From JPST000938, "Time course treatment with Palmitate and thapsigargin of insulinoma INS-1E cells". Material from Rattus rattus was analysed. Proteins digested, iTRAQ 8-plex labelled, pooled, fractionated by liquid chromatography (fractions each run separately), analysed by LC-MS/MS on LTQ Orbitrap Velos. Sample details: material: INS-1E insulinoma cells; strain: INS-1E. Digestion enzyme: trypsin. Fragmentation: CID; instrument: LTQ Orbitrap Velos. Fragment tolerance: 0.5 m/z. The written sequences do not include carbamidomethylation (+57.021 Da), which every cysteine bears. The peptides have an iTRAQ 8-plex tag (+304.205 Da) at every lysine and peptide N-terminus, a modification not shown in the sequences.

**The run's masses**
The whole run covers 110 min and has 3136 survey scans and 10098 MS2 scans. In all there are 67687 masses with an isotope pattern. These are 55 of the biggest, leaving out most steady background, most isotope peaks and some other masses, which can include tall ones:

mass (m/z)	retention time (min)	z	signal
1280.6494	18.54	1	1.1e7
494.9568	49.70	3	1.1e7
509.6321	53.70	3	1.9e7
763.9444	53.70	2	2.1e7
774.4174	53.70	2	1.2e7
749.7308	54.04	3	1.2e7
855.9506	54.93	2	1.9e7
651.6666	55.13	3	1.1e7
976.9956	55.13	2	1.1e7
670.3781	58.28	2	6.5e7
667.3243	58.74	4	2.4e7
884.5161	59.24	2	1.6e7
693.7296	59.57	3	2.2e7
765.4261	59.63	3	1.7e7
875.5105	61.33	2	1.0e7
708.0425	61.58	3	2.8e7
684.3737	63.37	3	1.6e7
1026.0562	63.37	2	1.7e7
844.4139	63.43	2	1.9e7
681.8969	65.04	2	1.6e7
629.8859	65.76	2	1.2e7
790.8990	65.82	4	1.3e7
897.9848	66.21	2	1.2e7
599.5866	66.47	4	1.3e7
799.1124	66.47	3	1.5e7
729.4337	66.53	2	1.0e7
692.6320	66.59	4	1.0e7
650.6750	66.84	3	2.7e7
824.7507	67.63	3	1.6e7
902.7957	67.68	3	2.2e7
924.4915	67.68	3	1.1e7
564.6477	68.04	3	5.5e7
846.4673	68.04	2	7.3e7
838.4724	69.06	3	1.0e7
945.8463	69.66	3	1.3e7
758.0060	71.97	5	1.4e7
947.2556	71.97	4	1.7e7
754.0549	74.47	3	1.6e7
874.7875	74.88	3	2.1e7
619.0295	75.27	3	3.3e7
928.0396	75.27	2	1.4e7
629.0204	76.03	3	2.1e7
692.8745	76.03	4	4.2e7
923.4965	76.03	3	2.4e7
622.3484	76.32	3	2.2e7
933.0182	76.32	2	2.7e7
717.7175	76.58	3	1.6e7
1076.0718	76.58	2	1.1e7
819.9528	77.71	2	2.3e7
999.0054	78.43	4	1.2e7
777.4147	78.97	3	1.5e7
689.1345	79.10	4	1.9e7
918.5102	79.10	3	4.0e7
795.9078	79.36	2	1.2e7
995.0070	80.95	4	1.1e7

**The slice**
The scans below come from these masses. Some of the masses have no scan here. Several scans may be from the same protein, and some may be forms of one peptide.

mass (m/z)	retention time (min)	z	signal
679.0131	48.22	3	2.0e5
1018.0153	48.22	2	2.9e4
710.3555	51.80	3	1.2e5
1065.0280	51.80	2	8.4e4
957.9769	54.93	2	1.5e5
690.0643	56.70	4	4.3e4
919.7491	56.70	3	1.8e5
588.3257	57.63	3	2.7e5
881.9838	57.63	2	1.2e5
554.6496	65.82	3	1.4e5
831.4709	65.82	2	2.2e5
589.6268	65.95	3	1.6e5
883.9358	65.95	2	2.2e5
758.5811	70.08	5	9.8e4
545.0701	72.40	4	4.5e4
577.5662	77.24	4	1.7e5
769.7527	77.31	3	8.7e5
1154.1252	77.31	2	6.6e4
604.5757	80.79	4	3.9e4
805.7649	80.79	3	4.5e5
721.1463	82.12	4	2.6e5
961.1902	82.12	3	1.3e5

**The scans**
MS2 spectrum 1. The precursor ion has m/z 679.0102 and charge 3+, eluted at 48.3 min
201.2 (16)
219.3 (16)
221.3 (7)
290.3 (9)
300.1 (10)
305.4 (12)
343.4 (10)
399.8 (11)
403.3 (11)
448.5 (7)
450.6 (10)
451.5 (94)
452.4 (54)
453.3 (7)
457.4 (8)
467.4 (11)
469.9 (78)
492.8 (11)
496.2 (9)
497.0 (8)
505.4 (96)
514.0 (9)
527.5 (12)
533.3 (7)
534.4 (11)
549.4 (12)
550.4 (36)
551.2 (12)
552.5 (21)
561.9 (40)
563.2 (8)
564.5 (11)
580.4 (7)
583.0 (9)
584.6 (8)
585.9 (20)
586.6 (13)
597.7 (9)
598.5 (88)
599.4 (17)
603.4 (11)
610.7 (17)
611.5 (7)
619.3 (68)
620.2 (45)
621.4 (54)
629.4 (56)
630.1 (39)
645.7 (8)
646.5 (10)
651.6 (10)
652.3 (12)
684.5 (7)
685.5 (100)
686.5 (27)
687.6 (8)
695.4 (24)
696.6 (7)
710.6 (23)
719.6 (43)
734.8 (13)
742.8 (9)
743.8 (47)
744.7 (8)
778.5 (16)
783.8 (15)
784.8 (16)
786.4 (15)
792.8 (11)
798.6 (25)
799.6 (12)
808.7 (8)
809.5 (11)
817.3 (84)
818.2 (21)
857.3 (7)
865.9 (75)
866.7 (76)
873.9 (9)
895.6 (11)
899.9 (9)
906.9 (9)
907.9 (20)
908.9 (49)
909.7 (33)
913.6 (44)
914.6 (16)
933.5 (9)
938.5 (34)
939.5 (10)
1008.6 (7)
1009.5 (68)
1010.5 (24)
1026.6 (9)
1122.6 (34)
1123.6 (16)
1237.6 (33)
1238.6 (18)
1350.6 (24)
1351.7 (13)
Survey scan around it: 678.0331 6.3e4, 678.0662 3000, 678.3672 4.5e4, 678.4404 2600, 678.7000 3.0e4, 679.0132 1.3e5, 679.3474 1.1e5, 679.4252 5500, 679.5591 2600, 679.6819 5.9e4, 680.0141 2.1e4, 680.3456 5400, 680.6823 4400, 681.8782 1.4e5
Candidate: M[+15.9949]GGENEALDLSM[+15.9949]K
Est. probability: 0.90
Source protein: Retinoic acid induced 2 (Rai2, D3ZGZ4, Rattus norvegicus)
Fragment ions: y3²⁺ = 343.4, y1 = 451.5, y5²⁺ = 457.4, b6²⁺ = 469.9, b7²⁺ = 505.4, y6²⁺ = 514.0, y7²⁺ = 549.4, b8²⁺ = 561.9, y2-H2O = 580.4, y2 = 598.5, y2+i = 599.4, b9²⁺ = 619.3, y3 = 685.5, y3+i = 686.5, b4 = 695.4, b4+i = 696.6, b11-H2O²⁺ = 710.6, b11²⁺ = 719.6, y12²⁺ or b12²⁺ = 792.8, y4 = 798.6, y4+i = 799.6, b5 = 809.5, y5-H2O = 895.6, y5 = 913.6, y5+i = 914.6, b6 = 938.5, b6+i = 939.5, y6-H2O = 1008.6, b7 = 1009.5, b7+i = 1010.5, y6 = 1026.6, b8 = 1122.6, b8+i = 1123.6, b9 = 1237.6, b9+i = 1238.6

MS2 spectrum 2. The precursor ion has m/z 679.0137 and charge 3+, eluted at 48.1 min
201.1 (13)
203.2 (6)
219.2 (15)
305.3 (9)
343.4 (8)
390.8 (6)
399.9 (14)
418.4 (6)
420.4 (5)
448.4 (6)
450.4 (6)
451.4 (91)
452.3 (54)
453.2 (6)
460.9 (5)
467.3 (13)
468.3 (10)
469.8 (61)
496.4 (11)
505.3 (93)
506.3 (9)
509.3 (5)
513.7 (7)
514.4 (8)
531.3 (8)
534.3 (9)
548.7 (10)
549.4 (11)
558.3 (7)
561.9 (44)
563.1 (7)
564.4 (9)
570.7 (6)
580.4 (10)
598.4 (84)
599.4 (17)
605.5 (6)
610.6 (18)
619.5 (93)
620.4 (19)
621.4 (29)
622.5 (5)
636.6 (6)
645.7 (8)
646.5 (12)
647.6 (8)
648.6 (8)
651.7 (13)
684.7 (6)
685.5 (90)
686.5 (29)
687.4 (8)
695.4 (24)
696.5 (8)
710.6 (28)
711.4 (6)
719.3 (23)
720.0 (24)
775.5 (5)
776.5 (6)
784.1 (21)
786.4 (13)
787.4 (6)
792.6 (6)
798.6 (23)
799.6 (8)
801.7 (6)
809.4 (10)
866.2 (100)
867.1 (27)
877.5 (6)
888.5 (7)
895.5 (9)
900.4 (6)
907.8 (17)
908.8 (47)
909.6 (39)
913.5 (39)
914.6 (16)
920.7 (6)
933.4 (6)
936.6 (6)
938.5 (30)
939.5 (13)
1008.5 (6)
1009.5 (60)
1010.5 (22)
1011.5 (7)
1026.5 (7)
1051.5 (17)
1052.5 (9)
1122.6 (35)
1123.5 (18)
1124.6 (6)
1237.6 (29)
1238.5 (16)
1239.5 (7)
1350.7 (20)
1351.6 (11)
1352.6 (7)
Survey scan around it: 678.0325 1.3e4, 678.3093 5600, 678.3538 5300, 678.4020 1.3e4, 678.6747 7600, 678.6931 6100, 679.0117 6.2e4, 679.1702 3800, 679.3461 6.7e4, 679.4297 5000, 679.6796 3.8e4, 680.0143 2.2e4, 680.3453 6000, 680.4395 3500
Same precursor as scan 1 and at about the same time. The peaks in common include scan 1's y1, y2, y3, y3²⁺, y4, y5, y6 and y7²⁺.
Candidate: M[+15.9949]GGENEALDLSM[+15.9949]K
Est. probability: 0.99
Source protein: Retinoic acid induced 2 (Rai2, D3ZGZ4, Rattus norvegicus)
Fragment ions: y3²⁺ = 343.4, y4²⁺ = 399.9, y1 = 451.4, b6-H2O²⁺ = 460.9, b6²⁺ = 469.8, b7-H2O²⁺ = 496.4, b7²⁺ = 505.3, b2 = 509.3, y7²⁺ = 549.4, b8²⁺ = 561.9, y2-H2O = 580.4, y2 = 598.4, y2+i = 599.4, b9²⁺ = 619.5, y3 = 685.5, y3+i = 686.5, b4 = 695.4, b4+i = 696.5, b11-H2O²⁺ = 710.6, b11²⁺ = 719.3, y12²⁺ = 792.6, y4 = 798.6, y4+i = 799.6, b5 = 809.4, y5-H2O = 895.5, y5 = 913.5, y5+i = 914.6, b6 = 938.5, b6+i = 939.5, b7 = 1009.5, b7+i = 1010.5, y6 = 1026.5, b8 = 1122.6, b8+i = 1123.5, b9 = 1237.6, b9+i = 1238.5, b10 = 1350.7, b10+i = 1351.6

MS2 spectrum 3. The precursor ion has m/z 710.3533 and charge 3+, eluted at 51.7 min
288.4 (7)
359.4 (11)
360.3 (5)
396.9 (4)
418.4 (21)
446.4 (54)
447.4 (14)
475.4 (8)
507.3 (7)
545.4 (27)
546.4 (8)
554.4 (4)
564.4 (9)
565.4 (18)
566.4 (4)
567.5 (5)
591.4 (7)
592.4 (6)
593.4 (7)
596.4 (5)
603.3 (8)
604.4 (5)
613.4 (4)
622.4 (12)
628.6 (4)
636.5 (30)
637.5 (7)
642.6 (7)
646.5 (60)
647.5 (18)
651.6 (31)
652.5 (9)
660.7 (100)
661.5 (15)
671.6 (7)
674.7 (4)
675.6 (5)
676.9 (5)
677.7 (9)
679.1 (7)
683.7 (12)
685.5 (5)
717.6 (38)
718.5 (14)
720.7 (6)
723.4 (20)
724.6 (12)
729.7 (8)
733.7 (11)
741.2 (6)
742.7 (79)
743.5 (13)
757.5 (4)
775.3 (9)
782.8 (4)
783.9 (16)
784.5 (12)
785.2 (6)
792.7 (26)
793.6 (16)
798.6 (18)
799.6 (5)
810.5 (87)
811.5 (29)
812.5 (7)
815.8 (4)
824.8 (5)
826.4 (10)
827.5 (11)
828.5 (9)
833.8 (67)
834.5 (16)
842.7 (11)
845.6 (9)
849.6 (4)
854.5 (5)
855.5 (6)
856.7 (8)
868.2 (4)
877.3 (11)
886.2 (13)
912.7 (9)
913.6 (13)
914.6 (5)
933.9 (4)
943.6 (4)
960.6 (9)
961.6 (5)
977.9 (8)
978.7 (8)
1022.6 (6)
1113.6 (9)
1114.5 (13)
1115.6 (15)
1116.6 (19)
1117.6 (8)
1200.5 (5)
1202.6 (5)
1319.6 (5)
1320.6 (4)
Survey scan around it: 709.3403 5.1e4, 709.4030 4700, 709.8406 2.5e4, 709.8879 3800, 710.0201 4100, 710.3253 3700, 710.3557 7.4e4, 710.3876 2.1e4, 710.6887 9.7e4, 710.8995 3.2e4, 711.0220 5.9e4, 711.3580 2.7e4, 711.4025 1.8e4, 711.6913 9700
Candidate: IM[+15.9949]ASSPDM[+15.9949]DQATVSALR
Est. probability: 0.99
Source protein: Pyrroline-5-carboxylate reductase (Pycr1, A0ABK0LMJ1, Rattus norvegicus)
Fragment ions: y2 = 288.4, y3 = 359.4, b1 = 418.4, y4 = 446.4, y4+i = 447.4, y5 = 545.4, y5+i = 546.4, y10²⁺ = 554.4, b2 = 565.4, b2+i = 566.4, b3 = 636.5, b3+i = 637.5, y6 = 646.5, y6+i = 647.5, y12-H2O²⁺ = 651.6, y12²⁺ = 660.7, y7 = 717.6, y7+i = 718.5, b4 = 723.4, b4+i = 724.6, b11-H2O²⁺ = 733.7, b11²⁺ = 742.7, b5 = 810.5, b5+i = 811.5, b13-H2O²⁺ = 833.8, b13²⁺ = 842.7, y8 = 845.6, y16²⁺ = 856.7, b14²⁺ = 886.2, b15-H2O²⁺ = 912.7, y9-NH3 = 943.6, y9 = 960.6, y9+i = 961.6, b7 = 1022.6

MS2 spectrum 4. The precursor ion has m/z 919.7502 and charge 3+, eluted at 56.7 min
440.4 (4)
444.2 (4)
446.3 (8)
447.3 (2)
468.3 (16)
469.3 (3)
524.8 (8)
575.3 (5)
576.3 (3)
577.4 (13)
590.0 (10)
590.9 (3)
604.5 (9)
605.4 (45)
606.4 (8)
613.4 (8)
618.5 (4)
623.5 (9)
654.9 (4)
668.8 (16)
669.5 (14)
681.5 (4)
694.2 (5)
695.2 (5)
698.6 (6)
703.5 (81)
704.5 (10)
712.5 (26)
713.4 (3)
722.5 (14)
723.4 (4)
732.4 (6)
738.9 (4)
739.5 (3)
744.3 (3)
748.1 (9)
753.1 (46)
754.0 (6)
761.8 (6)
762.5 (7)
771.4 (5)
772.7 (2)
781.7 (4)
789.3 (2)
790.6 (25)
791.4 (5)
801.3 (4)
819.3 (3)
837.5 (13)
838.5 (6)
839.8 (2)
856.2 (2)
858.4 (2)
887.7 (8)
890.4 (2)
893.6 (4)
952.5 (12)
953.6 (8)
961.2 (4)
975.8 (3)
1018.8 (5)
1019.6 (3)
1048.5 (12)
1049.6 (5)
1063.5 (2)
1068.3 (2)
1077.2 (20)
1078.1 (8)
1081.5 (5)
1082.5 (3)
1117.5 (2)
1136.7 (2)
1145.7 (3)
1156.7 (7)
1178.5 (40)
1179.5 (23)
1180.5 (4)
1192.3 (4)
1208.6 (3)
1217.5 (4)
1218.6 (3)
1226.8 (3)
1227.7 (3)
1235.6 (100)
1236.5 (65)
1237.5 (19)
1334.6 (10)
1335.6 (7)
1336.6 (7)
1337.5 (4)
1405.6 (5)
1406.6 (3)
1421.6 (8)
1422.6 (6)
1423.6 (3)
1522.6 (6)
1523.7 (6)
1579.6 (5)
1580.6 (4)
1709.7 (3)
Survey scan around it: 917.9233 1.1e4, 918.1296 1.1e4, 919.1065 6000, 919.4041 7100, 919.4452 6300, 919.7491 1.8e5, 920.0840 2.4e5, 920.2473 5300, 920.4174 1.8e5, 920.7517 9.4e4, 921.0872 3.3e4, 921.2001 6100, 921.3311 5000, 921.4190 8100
Candidate: YHPSSGDCQSVGPEDDFEASLR
Est. probability: 0.99
Source protein: Adaptor-related protein complex 1 associated regulatory protein (Ap1ar, F1M9P0, Rattus norvegicus)
Fragment ions: a1 = 440.4, y4 = 446.3, y4+i = 447.3, b1 = 468.3, b1+i = 469.3, b7²⁺ = 524.8, y5 = 575.3, a2 = 577.4, y10²⁺ = 590.0, b2 = 605.4, b2+i = 606.4, y11²⁺ = 618.5, b9²⁺ = 668.8, b10²⁺ = 712.5, y6 = 722.5, y6+i = 723.4, b11-H2O²⁺ = 753.1, b4-H2O = 771.4, b12²⁺ = 790.6, y7 = 837.5, y7+i = 838.5, y8 = 952.5, y8+i = 953.6, b7 = 1048.5, b7+i = 1049.6, y9-H2O = 1063.5, y20²⁺ = 1077.2, y9 = 1081.5, y9+i = 1082.5, b18²⁺ = 1156.7, y10 = 1178.5, y10+i = 1179.5, b8 = 1208.6, y11 or b20²⁺ = 1235.6, y12 = 1334.6, y12+i = 1335.6, b10-H2O = 1405.6, b10-H2O+i = 1406.6, y13 = 1421.6, y13+i = 1422.6, b11 = 1522.6, b11+i = 1523.7

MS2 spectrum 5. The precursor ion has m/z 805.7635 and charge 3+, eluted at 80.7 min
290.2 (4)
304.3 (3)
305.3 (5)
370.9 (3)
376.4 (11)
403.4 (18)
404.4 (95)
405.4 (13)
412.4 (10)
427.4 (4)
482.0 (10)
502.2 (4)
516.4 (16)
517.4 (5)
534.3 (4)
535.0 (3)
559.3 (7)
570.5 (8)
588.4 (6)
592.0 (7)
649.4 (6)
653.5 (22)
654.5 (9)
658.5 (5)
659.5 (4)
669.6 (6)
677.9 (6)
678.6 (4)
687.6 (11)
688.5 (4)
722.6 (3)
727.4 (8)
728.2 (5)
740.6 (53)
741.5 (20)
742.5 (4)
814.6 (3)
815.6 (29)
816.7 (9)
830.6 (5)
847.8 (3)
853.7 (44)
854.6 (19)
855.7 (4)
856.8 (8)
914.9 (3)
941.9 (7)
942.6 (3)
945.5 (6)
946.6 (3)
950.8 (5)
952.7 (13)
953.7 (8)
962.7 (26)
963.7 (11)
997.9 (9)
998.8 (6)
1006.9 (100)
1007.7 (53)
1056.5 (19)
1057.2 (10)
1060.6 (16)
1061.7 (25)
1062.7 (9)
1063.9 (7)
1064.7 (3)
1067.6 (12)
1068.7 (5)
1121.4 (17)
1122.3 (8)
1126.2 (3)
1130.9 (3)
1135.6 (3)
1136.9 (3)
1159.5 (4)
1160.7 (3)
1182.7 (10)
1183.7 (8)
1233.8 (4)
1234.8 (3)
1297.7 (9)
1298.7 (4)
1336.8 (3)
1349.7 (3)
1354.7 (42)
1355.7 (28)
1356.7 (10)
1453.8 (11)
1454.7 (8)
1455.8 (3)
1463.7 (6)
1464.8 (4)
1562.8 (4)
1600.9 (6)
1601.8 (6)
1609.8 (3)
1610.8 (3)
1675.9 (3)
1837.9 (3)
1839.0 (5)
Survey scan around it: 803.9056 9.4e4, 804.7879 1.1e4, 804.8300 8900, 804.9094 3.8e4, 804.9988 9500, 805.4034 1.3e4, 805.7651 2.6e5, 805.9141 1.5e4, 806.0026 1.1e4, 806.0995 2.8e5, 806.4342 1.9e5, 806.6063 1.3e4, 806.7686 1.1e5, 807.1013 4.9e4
Candidate: VPSVQFVGDDDVLSHILDR
Est. probability: 0.99
Source protein: Origin recognition complex subunit 2 (Orc2, Q75PQ8, Rattus norvegicus)
Fragment ions: y2 = 290.2, y6²⁺ = 370.9, a1 = 376.4, y3 = 403.4, b1 = 404.4, b1+i = 405.4, b6²⁺ = 482.0, y4 = 516.4, y4+i = 517.4, b3-H2O = 570.5, b3 = 588.4, y10²⁺ = 592.0, y11²⁺ = 649.4, y5 = 653.5, y5+i = 654.5, y12²⁺ = 677.9, b4 = 687.6, b4+i = 688.5, y6-H2O = 722.6, y13²⁺ = 727.4, y6 = 740.6, y6+i = 741.5, b5 = 815.6, b5+i = 816.7, y7 = 853.7, y7+i = 854.6, b15²⁺ = 950.8, y8 = 952.7, y8+i = 953.7, b6 = 962.7, b6+i = 963.7, y18²⁺ = 1006.9, b7 = 1061.7, b7+i = 1062.7, y9 = 1067.6, y9+i = 1068.7, b18²⁺ = 1121.4, y10 = 1182.7, y10+i = 1183.7, b9 = 1233.8, b9+i = 1234.8, y11 = 1297.7, y11+i = 1298.7, y12-H2O = 1336.8, y12 = 1354.7, y12+i = 1355.7, y13 = 1453.8, y13+i = 1454.7, b12 = 1562.8, y14 = 1600.9, y14+i = 1601.8, b13 = 1675.9

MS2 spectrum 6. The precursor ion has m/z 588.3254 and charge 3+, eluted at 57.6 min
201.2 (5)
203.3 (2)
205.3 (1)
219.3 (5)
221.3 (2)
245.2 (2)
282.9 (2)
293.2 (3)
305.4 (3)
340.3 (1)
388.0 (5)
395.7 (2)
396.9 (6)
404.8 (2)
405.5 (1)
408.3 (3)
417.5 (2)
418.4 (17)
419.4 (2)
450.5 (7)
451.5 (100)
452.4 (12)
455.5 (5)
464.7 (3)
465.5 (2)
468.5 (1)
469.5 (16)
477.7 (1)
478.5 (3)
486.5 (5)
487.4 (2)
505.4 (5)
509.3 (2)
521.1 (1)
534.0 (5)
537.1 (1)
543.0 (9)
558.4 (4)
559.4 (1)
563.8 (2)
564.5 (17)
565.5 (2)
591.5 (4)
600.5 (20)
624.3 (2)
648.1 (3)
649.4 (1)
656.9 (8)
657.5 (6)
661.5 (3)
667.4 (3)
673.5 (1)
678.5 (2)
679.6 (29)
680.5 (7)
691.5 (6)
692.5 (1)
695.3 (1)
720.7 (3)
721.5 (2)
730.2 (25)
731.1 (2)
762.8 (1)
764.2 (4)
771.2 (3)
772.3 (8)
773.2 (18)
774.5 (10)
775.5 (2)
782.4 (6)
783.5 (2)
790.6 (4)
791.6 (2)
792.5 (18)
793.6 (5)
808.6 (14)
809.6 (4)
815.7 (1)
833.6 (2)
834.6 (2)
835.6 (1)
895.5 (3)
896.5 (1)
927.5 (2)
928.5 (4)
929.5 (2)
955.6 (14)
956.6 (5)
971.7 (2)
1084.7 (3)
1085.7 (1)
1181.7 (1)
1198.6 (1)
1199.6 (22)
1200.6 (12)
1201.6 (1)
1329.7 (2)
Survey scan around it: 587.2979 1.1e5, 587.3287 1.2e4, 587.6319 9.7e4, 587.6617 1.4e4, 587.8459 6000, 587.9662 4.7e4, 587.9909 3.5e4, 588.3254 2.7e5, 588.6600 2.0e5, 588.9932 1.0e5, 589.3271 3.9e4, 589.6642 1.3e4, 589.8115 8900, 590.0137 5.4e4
Candidate: LSADTYEDLK
Est. probability: 0.99
Source protein: C-Maf-inducing protein (Cmip, A0A0G2JYB9, Rattus norvegicus)
Fragment ions: y2²⁺ = 282.9, b5²⁺ = 396.9, b1 = 418.4, b1+i = 419.4, y1 = 451.5, y1+i = 452.4, b6-H2O²⁺ = 469.5, b6²⁺ = 478.5, y5²⁺ = 486.5, b2 = 505.4, b7-H2O²⁺ = 534.0, b7²⁺ = 543.0, b3-H2O = 558.4, b3-H2O+i = 559.4, y2 = 564.5, y2+i = 565.5, b8-H2O²⁺ = 591.5, b8²⁺ = 600.5, b9-H2O²⁺ = 648.1, b9²⁺ = 656.9, y3-H2O = 661.5, y3 = 679.6, y3+i = 680.5, b4 = 691.5, b4+i = 692.5, b5-H2O = 774.5, b5-H2O+i = 775.5, y4-H2O = 790.6, b5 = 792.5, b5+i = 793.6, y4 = 808.6, y4+i = 809.6, b6 = 955.6, b6+i = 956.6, b7 = 1084.7, b7+i = 1085.7, b8 = 1199.6, b8+i = 1200.6

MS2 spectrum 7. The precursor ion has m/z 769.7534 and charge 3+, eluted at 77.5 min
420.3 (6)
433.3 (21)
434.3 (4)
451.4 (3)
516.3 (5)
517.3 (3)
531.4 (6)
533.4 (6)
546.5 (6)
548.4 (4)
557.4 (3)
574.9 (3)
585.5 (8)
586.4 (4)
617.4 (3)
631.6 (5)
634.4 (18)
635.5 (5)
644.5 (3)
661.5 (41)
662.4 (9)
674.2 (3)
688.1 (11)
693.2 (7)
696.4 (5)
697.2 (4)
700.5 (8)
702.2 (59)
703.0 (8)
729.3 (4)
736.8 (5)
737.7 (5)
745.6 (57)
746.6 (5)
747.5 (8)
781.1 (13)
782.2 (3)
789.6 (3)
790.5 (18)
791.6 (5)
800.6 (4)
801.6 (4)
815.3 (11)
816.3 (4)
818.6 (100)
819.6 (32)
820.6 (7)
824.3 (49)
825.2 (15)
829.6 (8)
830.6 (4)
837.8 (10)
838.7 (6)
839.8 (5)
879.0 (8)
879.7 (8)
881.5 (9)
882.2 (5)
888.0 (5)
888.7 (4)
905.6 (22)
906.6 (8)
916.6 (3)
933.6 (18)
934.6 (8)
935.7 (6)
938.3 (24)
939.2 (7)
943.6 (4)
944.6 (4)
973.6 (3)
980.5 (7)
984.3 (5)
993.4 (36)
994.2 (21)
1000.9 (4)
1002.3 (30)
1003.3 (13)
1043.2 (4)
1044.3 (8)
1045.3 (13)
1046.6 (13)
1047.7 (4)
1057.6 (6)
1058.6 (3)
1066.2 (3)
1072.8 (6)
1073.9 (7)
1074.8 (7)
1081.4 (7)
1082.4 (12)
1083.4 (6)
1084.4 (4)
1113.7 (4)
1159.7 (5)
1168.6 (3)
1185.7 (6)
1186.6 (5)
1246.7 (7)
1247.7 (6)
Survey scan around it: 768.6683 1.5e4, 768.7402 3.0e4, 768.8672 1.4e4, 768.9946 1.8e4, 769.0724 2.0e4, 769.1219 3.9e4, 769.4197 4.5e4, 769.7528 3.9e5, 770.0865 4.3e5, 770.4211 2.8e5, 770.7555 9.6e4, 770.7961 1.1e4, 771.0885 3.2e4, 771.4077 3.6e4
Candidate: QLDEDRSLLDALTLASSR
Est. probability: 0.99
Source protein: ATP-sensitive inward rectifier potassium channel 11 (Kcnj11, P70673, Rattus norvegicus)
Fragment ions: y4 = 420.3, b1 = 433.3, b1+i = 434.3, y5 = 533.4, b2 = 546.5, y6-NH3 = 617.4, y6 = 634.4, y6+i = 635.5, b3-NH3 = 644.5, b3 = 661.5, b3+i = 662.4, b9²⁺ = 688.1, y13²⁺ = 702.2, b10²⁺ = 745.6, y7 = 747.5, b11²⁺ = 781.1, b4 = 790.5, b4+i = 791.6, y8-H2O = 800.6, y8 = 818.6, y8+i = 819.6, y15²⁺ = 824.3, b12²⁺ = 837.8, y16²⁺ = 881.5, b5 = 905.6, b5+i = 906.6, y9 = 933.6, y9+i = 934.6, y17²⁺ = 938.3, b14²⁺ = 944.6, y10 = 1046.6, y10+i = 1047.7, y11 = 1159.7, y12 = 1246.7, y12+i = 1247.7

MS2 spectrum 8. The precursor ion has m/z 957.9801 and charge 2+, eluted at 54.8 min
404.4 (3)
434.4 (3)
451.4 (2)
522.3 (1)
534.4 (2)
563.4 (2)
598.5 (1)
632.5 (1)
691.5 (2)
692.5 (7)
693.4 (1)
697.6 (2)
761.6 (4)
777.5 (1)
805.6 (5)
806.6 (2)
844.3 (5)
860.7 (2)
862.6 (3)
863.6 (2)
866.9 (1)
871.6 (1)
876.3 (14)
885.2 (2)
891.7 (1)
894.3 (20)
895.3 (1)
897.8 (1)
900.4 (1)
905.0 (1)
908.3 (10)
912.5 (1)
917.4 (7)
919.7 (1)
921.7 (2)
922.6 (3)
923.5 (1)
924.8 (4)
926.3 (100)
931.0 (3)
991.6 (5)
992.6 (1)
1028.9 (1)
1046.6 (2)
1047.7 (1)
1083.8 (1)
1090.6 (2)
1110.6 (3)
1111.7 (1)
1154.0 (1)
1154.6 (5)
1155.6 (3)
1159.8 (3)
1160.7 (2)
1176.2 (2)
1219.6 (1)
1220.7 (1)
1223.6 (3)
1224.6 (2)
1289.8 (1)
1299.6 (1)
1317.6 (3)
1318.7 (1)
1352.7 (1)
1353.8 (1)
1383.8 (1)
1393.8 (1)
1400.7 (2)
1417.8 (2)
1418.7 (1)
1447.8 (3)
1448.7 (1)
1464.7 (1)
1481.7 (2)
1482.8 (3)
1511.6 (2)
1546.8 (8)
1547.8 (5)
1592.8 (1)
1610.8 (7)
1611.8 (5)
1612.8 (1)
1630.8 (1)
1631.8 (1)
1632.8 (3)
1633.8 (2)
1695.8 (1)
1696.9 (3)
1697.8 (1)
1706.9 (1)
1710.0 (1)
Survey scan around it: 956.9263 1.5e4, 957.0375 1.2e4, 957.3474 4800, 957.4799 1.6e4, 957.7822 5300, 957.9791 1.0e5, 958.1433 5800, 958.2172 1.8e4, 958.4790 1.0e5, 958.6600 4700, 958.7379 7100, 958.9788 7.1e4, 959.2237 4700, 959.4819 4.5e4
Candidate: EEELGEYYM[+15.9949]K
Est. probability: 0.90
Source protein: Transcription elongation factor SPT5 (Supt5h, A0A8I5ZR84, Rattus norvegicus)
Fragment ions: y1 = 451.4, b2 = 563.4, b3 = 692.5, b3+i = 693.4, y3 = 761.6, b4 = 805.6, b4+i = 806.6, b5 = 862.6, b5+i = 863.6, y4 = 924.8, b6 = 991.6, b6+i = 992.6, y6 = 1110.6, y6+i = 1111.7, b7 = 1154.6, b7+i = 1155.6, y7 = 1223.6, y7+i = 1224.6, b8 = 1317.6, b8+i = 1318.7, y9 = 1481.7, y9+i = 1482.8

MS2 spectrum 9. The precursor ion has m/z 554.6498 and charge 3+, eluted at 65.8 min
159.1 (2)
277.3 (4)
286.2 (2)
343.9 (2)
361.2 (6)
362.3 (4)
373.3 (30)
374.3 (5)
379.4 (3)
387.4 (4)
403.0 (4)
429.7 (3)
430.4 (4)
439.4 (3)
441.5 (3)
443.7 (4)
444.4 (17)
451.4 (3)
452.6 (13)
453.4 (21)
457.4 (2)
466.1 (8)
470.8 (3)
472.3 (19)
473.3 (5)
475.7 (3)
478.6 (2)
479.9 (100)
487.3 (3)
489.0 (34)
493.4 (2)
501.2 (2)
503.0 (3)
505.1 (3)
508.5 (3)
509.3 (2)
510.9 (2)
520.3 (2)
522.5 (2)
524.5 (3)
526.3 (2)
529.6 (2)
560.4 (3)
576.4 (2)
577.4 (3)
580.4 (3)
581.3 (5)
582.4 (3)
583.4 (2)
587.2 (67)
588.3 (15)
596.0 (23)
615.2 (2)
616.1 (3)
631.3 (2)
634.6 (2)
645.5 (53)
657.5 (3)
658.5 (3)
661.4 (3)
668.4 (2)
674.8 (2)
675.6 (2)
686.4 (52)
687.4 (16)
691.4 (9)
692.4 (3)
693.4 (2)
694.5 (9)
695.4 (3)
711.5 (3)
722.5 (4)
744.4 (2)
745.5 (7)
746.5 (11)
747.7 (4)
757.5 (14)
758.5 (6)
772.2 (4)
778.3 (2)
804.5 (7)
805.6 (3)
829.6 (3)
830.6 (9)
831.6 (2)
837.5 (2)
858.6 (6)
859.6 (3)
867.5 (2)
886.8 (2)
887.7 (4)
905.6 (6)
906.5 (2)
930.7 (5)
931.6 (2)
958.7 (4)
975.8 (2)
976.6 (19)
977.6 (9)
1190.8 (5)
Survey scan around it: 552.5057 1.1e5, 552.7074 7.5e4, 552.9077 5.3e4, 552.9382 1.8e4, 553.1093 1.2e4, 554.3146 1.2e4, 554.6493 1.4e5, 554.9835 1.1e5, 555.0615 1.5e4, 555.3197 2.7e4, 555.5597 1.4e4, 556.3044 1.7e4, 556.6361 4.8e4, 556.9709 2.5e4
Candidate: SLADLTAVDVPTR
Est. probability: 0.99
Source protein: NADH dehydrogenase [ubiquinone] iron-sulfur protein 3, mitochondrial (Ndufs3, D3ZG43, Rattus norvegicus)
Fragment ions: y6²⁺ = 343.9, y3 = 373.3, y3+i = 374.3, b6-H2O²⁺ = 444.4, b6²⁺ = 453.4, y4 = 472.3, y4+i = 473.3, b7-H2O²⁺ = 479.9, b2-H2O = 487.3, b7²⁺ = 489.0, b3 = 576.4, y5 = 587.2, y5+i = 588.3, b9²⁺ = 596.0, b10²⁺ = 645.5, y6 = 686.4, y6+i = 687.4, b4 = 691.4, b4+i = 692.4, b12²⁺ = 744.4, y7 = 757.5, y7+i = 758.5, b5 = 804.5, b5+i = 805.6, y8 = 858.6, y8+i = 859.6, b6 = 905.6, b6+i = 906.5, b7 = 976.6, b7+i = 977.6, b9 = 1190.8

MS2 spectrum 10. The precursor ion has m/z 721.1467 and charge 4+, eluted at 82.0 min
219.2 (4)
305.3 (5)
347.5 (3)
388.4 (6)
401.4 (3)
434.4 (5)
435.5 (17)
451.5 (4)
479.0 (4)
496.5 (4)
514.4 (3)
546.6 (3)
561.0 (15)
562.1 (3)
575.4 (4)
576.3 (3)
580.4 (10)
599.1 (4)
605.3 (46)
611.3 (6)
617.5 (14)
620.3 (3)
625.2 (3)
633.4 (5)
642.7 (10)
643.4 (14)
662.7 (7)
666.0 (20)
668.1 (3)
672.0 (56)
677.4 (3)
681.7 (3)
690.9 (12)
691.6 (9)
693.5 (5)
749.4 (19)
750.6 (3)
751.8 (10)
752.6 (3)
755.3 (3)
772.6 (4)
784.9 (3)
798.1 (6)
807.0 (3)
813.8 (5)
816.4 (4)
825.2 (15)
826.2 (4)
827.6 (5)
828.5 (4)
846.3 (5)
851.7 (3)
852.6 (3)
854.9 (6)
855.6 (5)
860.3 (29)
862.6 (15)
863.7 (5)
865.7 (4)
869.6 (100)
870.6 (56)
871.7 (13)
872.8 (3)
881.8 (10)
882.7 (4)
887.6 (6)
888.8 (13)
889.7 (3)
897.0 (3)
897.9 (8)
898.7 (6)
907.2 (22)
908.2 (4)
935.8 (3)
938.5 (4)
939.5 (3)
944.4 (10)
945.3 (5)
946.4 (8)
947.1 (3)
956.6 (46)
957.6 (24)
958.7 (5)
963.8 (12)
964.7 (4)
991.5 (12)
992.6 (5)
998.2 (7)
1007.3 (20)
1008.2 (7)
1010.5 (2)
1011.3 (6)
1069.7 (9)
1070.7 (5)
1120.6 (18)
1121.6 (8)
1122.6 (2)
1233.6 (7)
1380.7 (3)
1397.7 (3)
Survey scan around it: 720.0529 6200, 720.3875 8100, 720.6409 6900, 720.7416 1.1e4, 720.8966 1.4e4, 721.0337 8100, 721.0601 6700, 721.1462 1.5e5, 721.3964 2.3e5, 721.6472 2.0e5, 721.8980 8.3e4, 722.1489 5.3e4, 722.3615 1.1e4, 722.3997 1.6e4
Candidate: EGEELEELM[+15.9949]KLSPEELLLR
Est. probability: 0.99
Source protein: Plastin 1 (Pls1, A0A0G2QC04, Rattus norvegicus)
Fragment ions: y3 = 401.4, b1 = 434.4, y7²⁺ = 435.5, y4 = 514.4, b7²⁺ = 561.0, b8²⁺ = 617.5, b3 = 620.3, y5 = 643.4, b9²⁺ = 690.9, b4 = 749.4, y10²⁺ = 751.8, y6 = 772.6, y11²⁺ = 825.2, b5 = 862.6, b5+i = 863.7, y7 = 869.6, y7+i = 870.6, y12²⁺ = 881.8, b10²⁺ = 907.2, y8 = 956.6, y8+i = 957.6, b11²⁺ = 963.8, b6 = 991.5, b6+i = 992.6, b12²⁺ = 1007.3, y9 = 1069.7, y9+i = 1070.7, b7 = 1120.6, b7+i = 1121.6, b8 = 1233.6, b9 = 1380.7

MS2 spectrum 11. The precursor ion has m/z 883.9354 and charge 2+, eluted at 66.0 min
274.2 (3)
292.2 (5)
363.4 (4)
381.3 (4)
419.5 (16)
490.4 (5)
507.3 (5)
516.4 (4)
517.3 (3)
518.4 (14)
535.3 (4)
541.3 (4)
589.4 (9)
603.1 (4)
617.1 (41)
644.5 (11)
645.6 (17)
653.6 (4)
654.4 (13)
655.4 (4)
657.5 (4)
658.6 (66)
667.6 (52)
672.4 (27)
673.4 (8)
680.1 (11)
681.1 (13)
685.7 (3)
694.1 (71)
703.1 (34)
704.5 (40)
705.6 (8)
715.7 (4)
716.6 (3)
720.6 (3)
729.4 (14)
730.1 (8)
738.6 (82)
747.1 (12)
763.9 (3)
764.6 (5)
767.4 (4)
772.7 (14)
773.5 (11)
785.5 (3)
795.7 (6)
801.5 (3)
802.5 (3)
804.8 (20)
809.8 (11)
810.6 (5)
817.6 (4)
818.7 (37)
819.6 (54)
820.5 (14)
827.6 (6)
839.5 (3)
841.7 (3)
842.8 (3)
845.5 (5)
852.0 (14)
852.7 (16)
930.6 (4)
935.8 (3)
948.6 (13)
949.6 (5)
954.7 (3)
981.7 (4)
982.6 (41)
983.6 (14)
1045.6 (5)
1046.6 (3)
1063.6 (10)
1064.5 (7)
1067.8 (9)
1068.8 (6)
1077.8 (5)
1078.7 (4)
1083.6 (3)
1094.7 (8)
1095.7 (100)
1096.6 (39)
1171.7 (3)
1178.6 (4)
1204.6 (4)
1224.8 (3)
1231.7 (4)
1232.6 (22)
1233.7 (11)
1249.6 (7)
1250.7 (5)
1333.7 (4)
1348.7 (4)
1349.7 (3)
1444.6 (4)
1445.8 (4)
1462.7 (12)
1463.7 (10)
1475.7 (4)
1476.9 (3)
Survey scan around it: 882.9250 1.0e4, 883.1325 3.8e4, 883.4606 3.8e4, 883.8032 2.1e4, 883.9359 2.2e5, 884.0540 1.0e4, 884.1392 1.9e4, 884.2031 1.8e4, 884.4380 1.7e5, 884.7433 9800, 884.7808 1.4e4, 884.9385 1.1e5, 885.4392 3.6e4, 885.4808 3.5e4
Candidate: NVADDYIHTAACL
Est. probability: 0.99
Source protein: Sorting nexin-5 (Snx5, B1H267, Rattus norvegicus)
Fragment ions: y2-H2O = 274.2, y2 = 292.2, b1 = 419.5, a2 = 490.4, b2 = 518.4, y5 = 535.3, b3 = 589.4, b8²⁺ = 617.1, y6-H2O = 654.4, y6-H2O+i = 655.4, b9²⁺ = 667.6, y6 = 672.4, y6+i = 673.4, b10²⁺ = 703.1, b4 = 704.5, b4+i = 705.6, b11²⁺ = 738.6, y7-H2O = 767.4, y7 = 785.5, b5-H2O = 801.5, b12²⁺ = 818.7, b5 = 819.6, b5+i = 820.5, y8-H2O = 930.6, y8 = 948.6, y8+i = 949.6, b6 = 982.6, b6+i = 983.6, y9-H2O = 1045.6, y9-H2O+i = 1046.6, y9 = 1063.6, y9+i = 1064.5, b7 = 1095.7, b7+i = 1096.6, y10 = 1178.6, y11-H2O = 1231.7, b8 = 1232.6, b8+i = 1233.7, y11 = 1249.6, y11+i = 1250.7, b9 = 1333.7, y12 = 1348.7, y12+i = 1349.7, b11 = 1475.7, b11+i = 1476.9

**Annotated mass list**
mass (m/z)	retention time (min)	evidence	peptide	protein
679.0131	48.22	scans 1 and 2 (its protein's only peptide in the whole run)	M[+15.9949]GGENEALDLSM[+15.9949]K	Rai2 (rests on one peptide)
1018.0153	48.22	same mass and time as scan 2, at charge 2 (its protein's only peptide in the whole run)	M[+15.9949]GGENEALDLSM[+15.9949]K	Rai2 (rests on one peptide)
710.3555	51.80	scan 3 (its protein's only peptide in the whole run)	IM[+15.9949]ASSPDM[+15.9949]DQATVSALR	Pycr1 (rests on one peptide)
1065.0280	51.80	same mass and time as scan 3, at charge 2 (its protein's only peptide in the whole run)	IM[+15.9949]ASSPDM[+15.9949]DQATVSALR	Pycr1 (rests on one peptide)
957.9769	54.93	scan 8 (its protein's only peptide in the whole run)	EEELGEYYM[+15.9949]K	Supt5h (rests on one peptide)
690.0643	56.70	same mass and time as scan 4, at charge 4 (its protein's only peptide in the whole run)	YHPSSGDCQSVGPEDDFEASLR	Ap1ar (rests on one peptide)
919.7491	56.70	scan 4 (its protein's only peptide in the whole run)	YHPSSGDCQSVGPEDDFEASLR	Ap1ar (rests on one peptide)
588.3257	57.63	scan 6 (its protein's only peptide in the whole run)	LSADTYEDLK	Cmip (rests on one peptide)
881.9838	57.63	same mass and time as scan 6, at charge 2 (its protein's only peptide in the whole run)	LSADTYEDLK	Cmip (rests on one peptide)
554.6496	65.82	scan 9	SLADLTAVDVPTR	Ndufs3
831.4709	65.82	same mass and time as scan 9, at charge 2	SLADLTAVDVPTR	Ndufs3
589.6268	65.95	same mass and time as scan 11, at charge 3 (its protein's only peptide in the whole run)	NVADDYIHTAACL	Snx5 (rests on one peptide)
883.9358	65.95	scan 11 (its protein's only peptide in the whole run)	NVADDYIHTAACL	Snx5 (rests on one peptide)
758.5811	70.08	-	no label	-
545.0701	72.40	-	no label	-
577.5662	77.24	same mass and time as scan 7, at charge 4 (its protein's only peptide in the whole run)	QLDEDRSLLDALTLASSR	Kcnj11 (rests on one peptide)
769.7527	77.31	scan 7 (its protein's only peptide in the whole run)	QLDEDRSLLDALTLASSR	Kcnj11 (rests on one peptide)
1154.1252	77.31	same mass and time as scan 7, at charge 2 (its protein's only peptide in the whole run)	QLDEDRSLLDALTLASSR	Kcnj11 (rests on one peptide)
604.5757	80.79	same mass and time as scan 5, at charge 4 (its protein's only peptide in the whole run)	VPSVQFVGDDDVLSHILDR	Orc2 (rests on one peptide)
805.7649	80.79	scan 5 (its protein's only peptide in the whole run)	VPSVQFVGDDDVLSHILDR	Orc2 (rests on one peptide)
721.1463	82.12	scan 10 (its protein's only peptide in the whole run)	EGEELEELM[+15.9949]KLSPEELLLR	Pls1 (rests on one peptide)
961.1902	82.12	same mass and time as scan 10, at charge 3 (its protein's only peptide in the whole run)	EGEELEELM[+15.9949]KLSPEELLLR	Pls1 (rests on one peptide)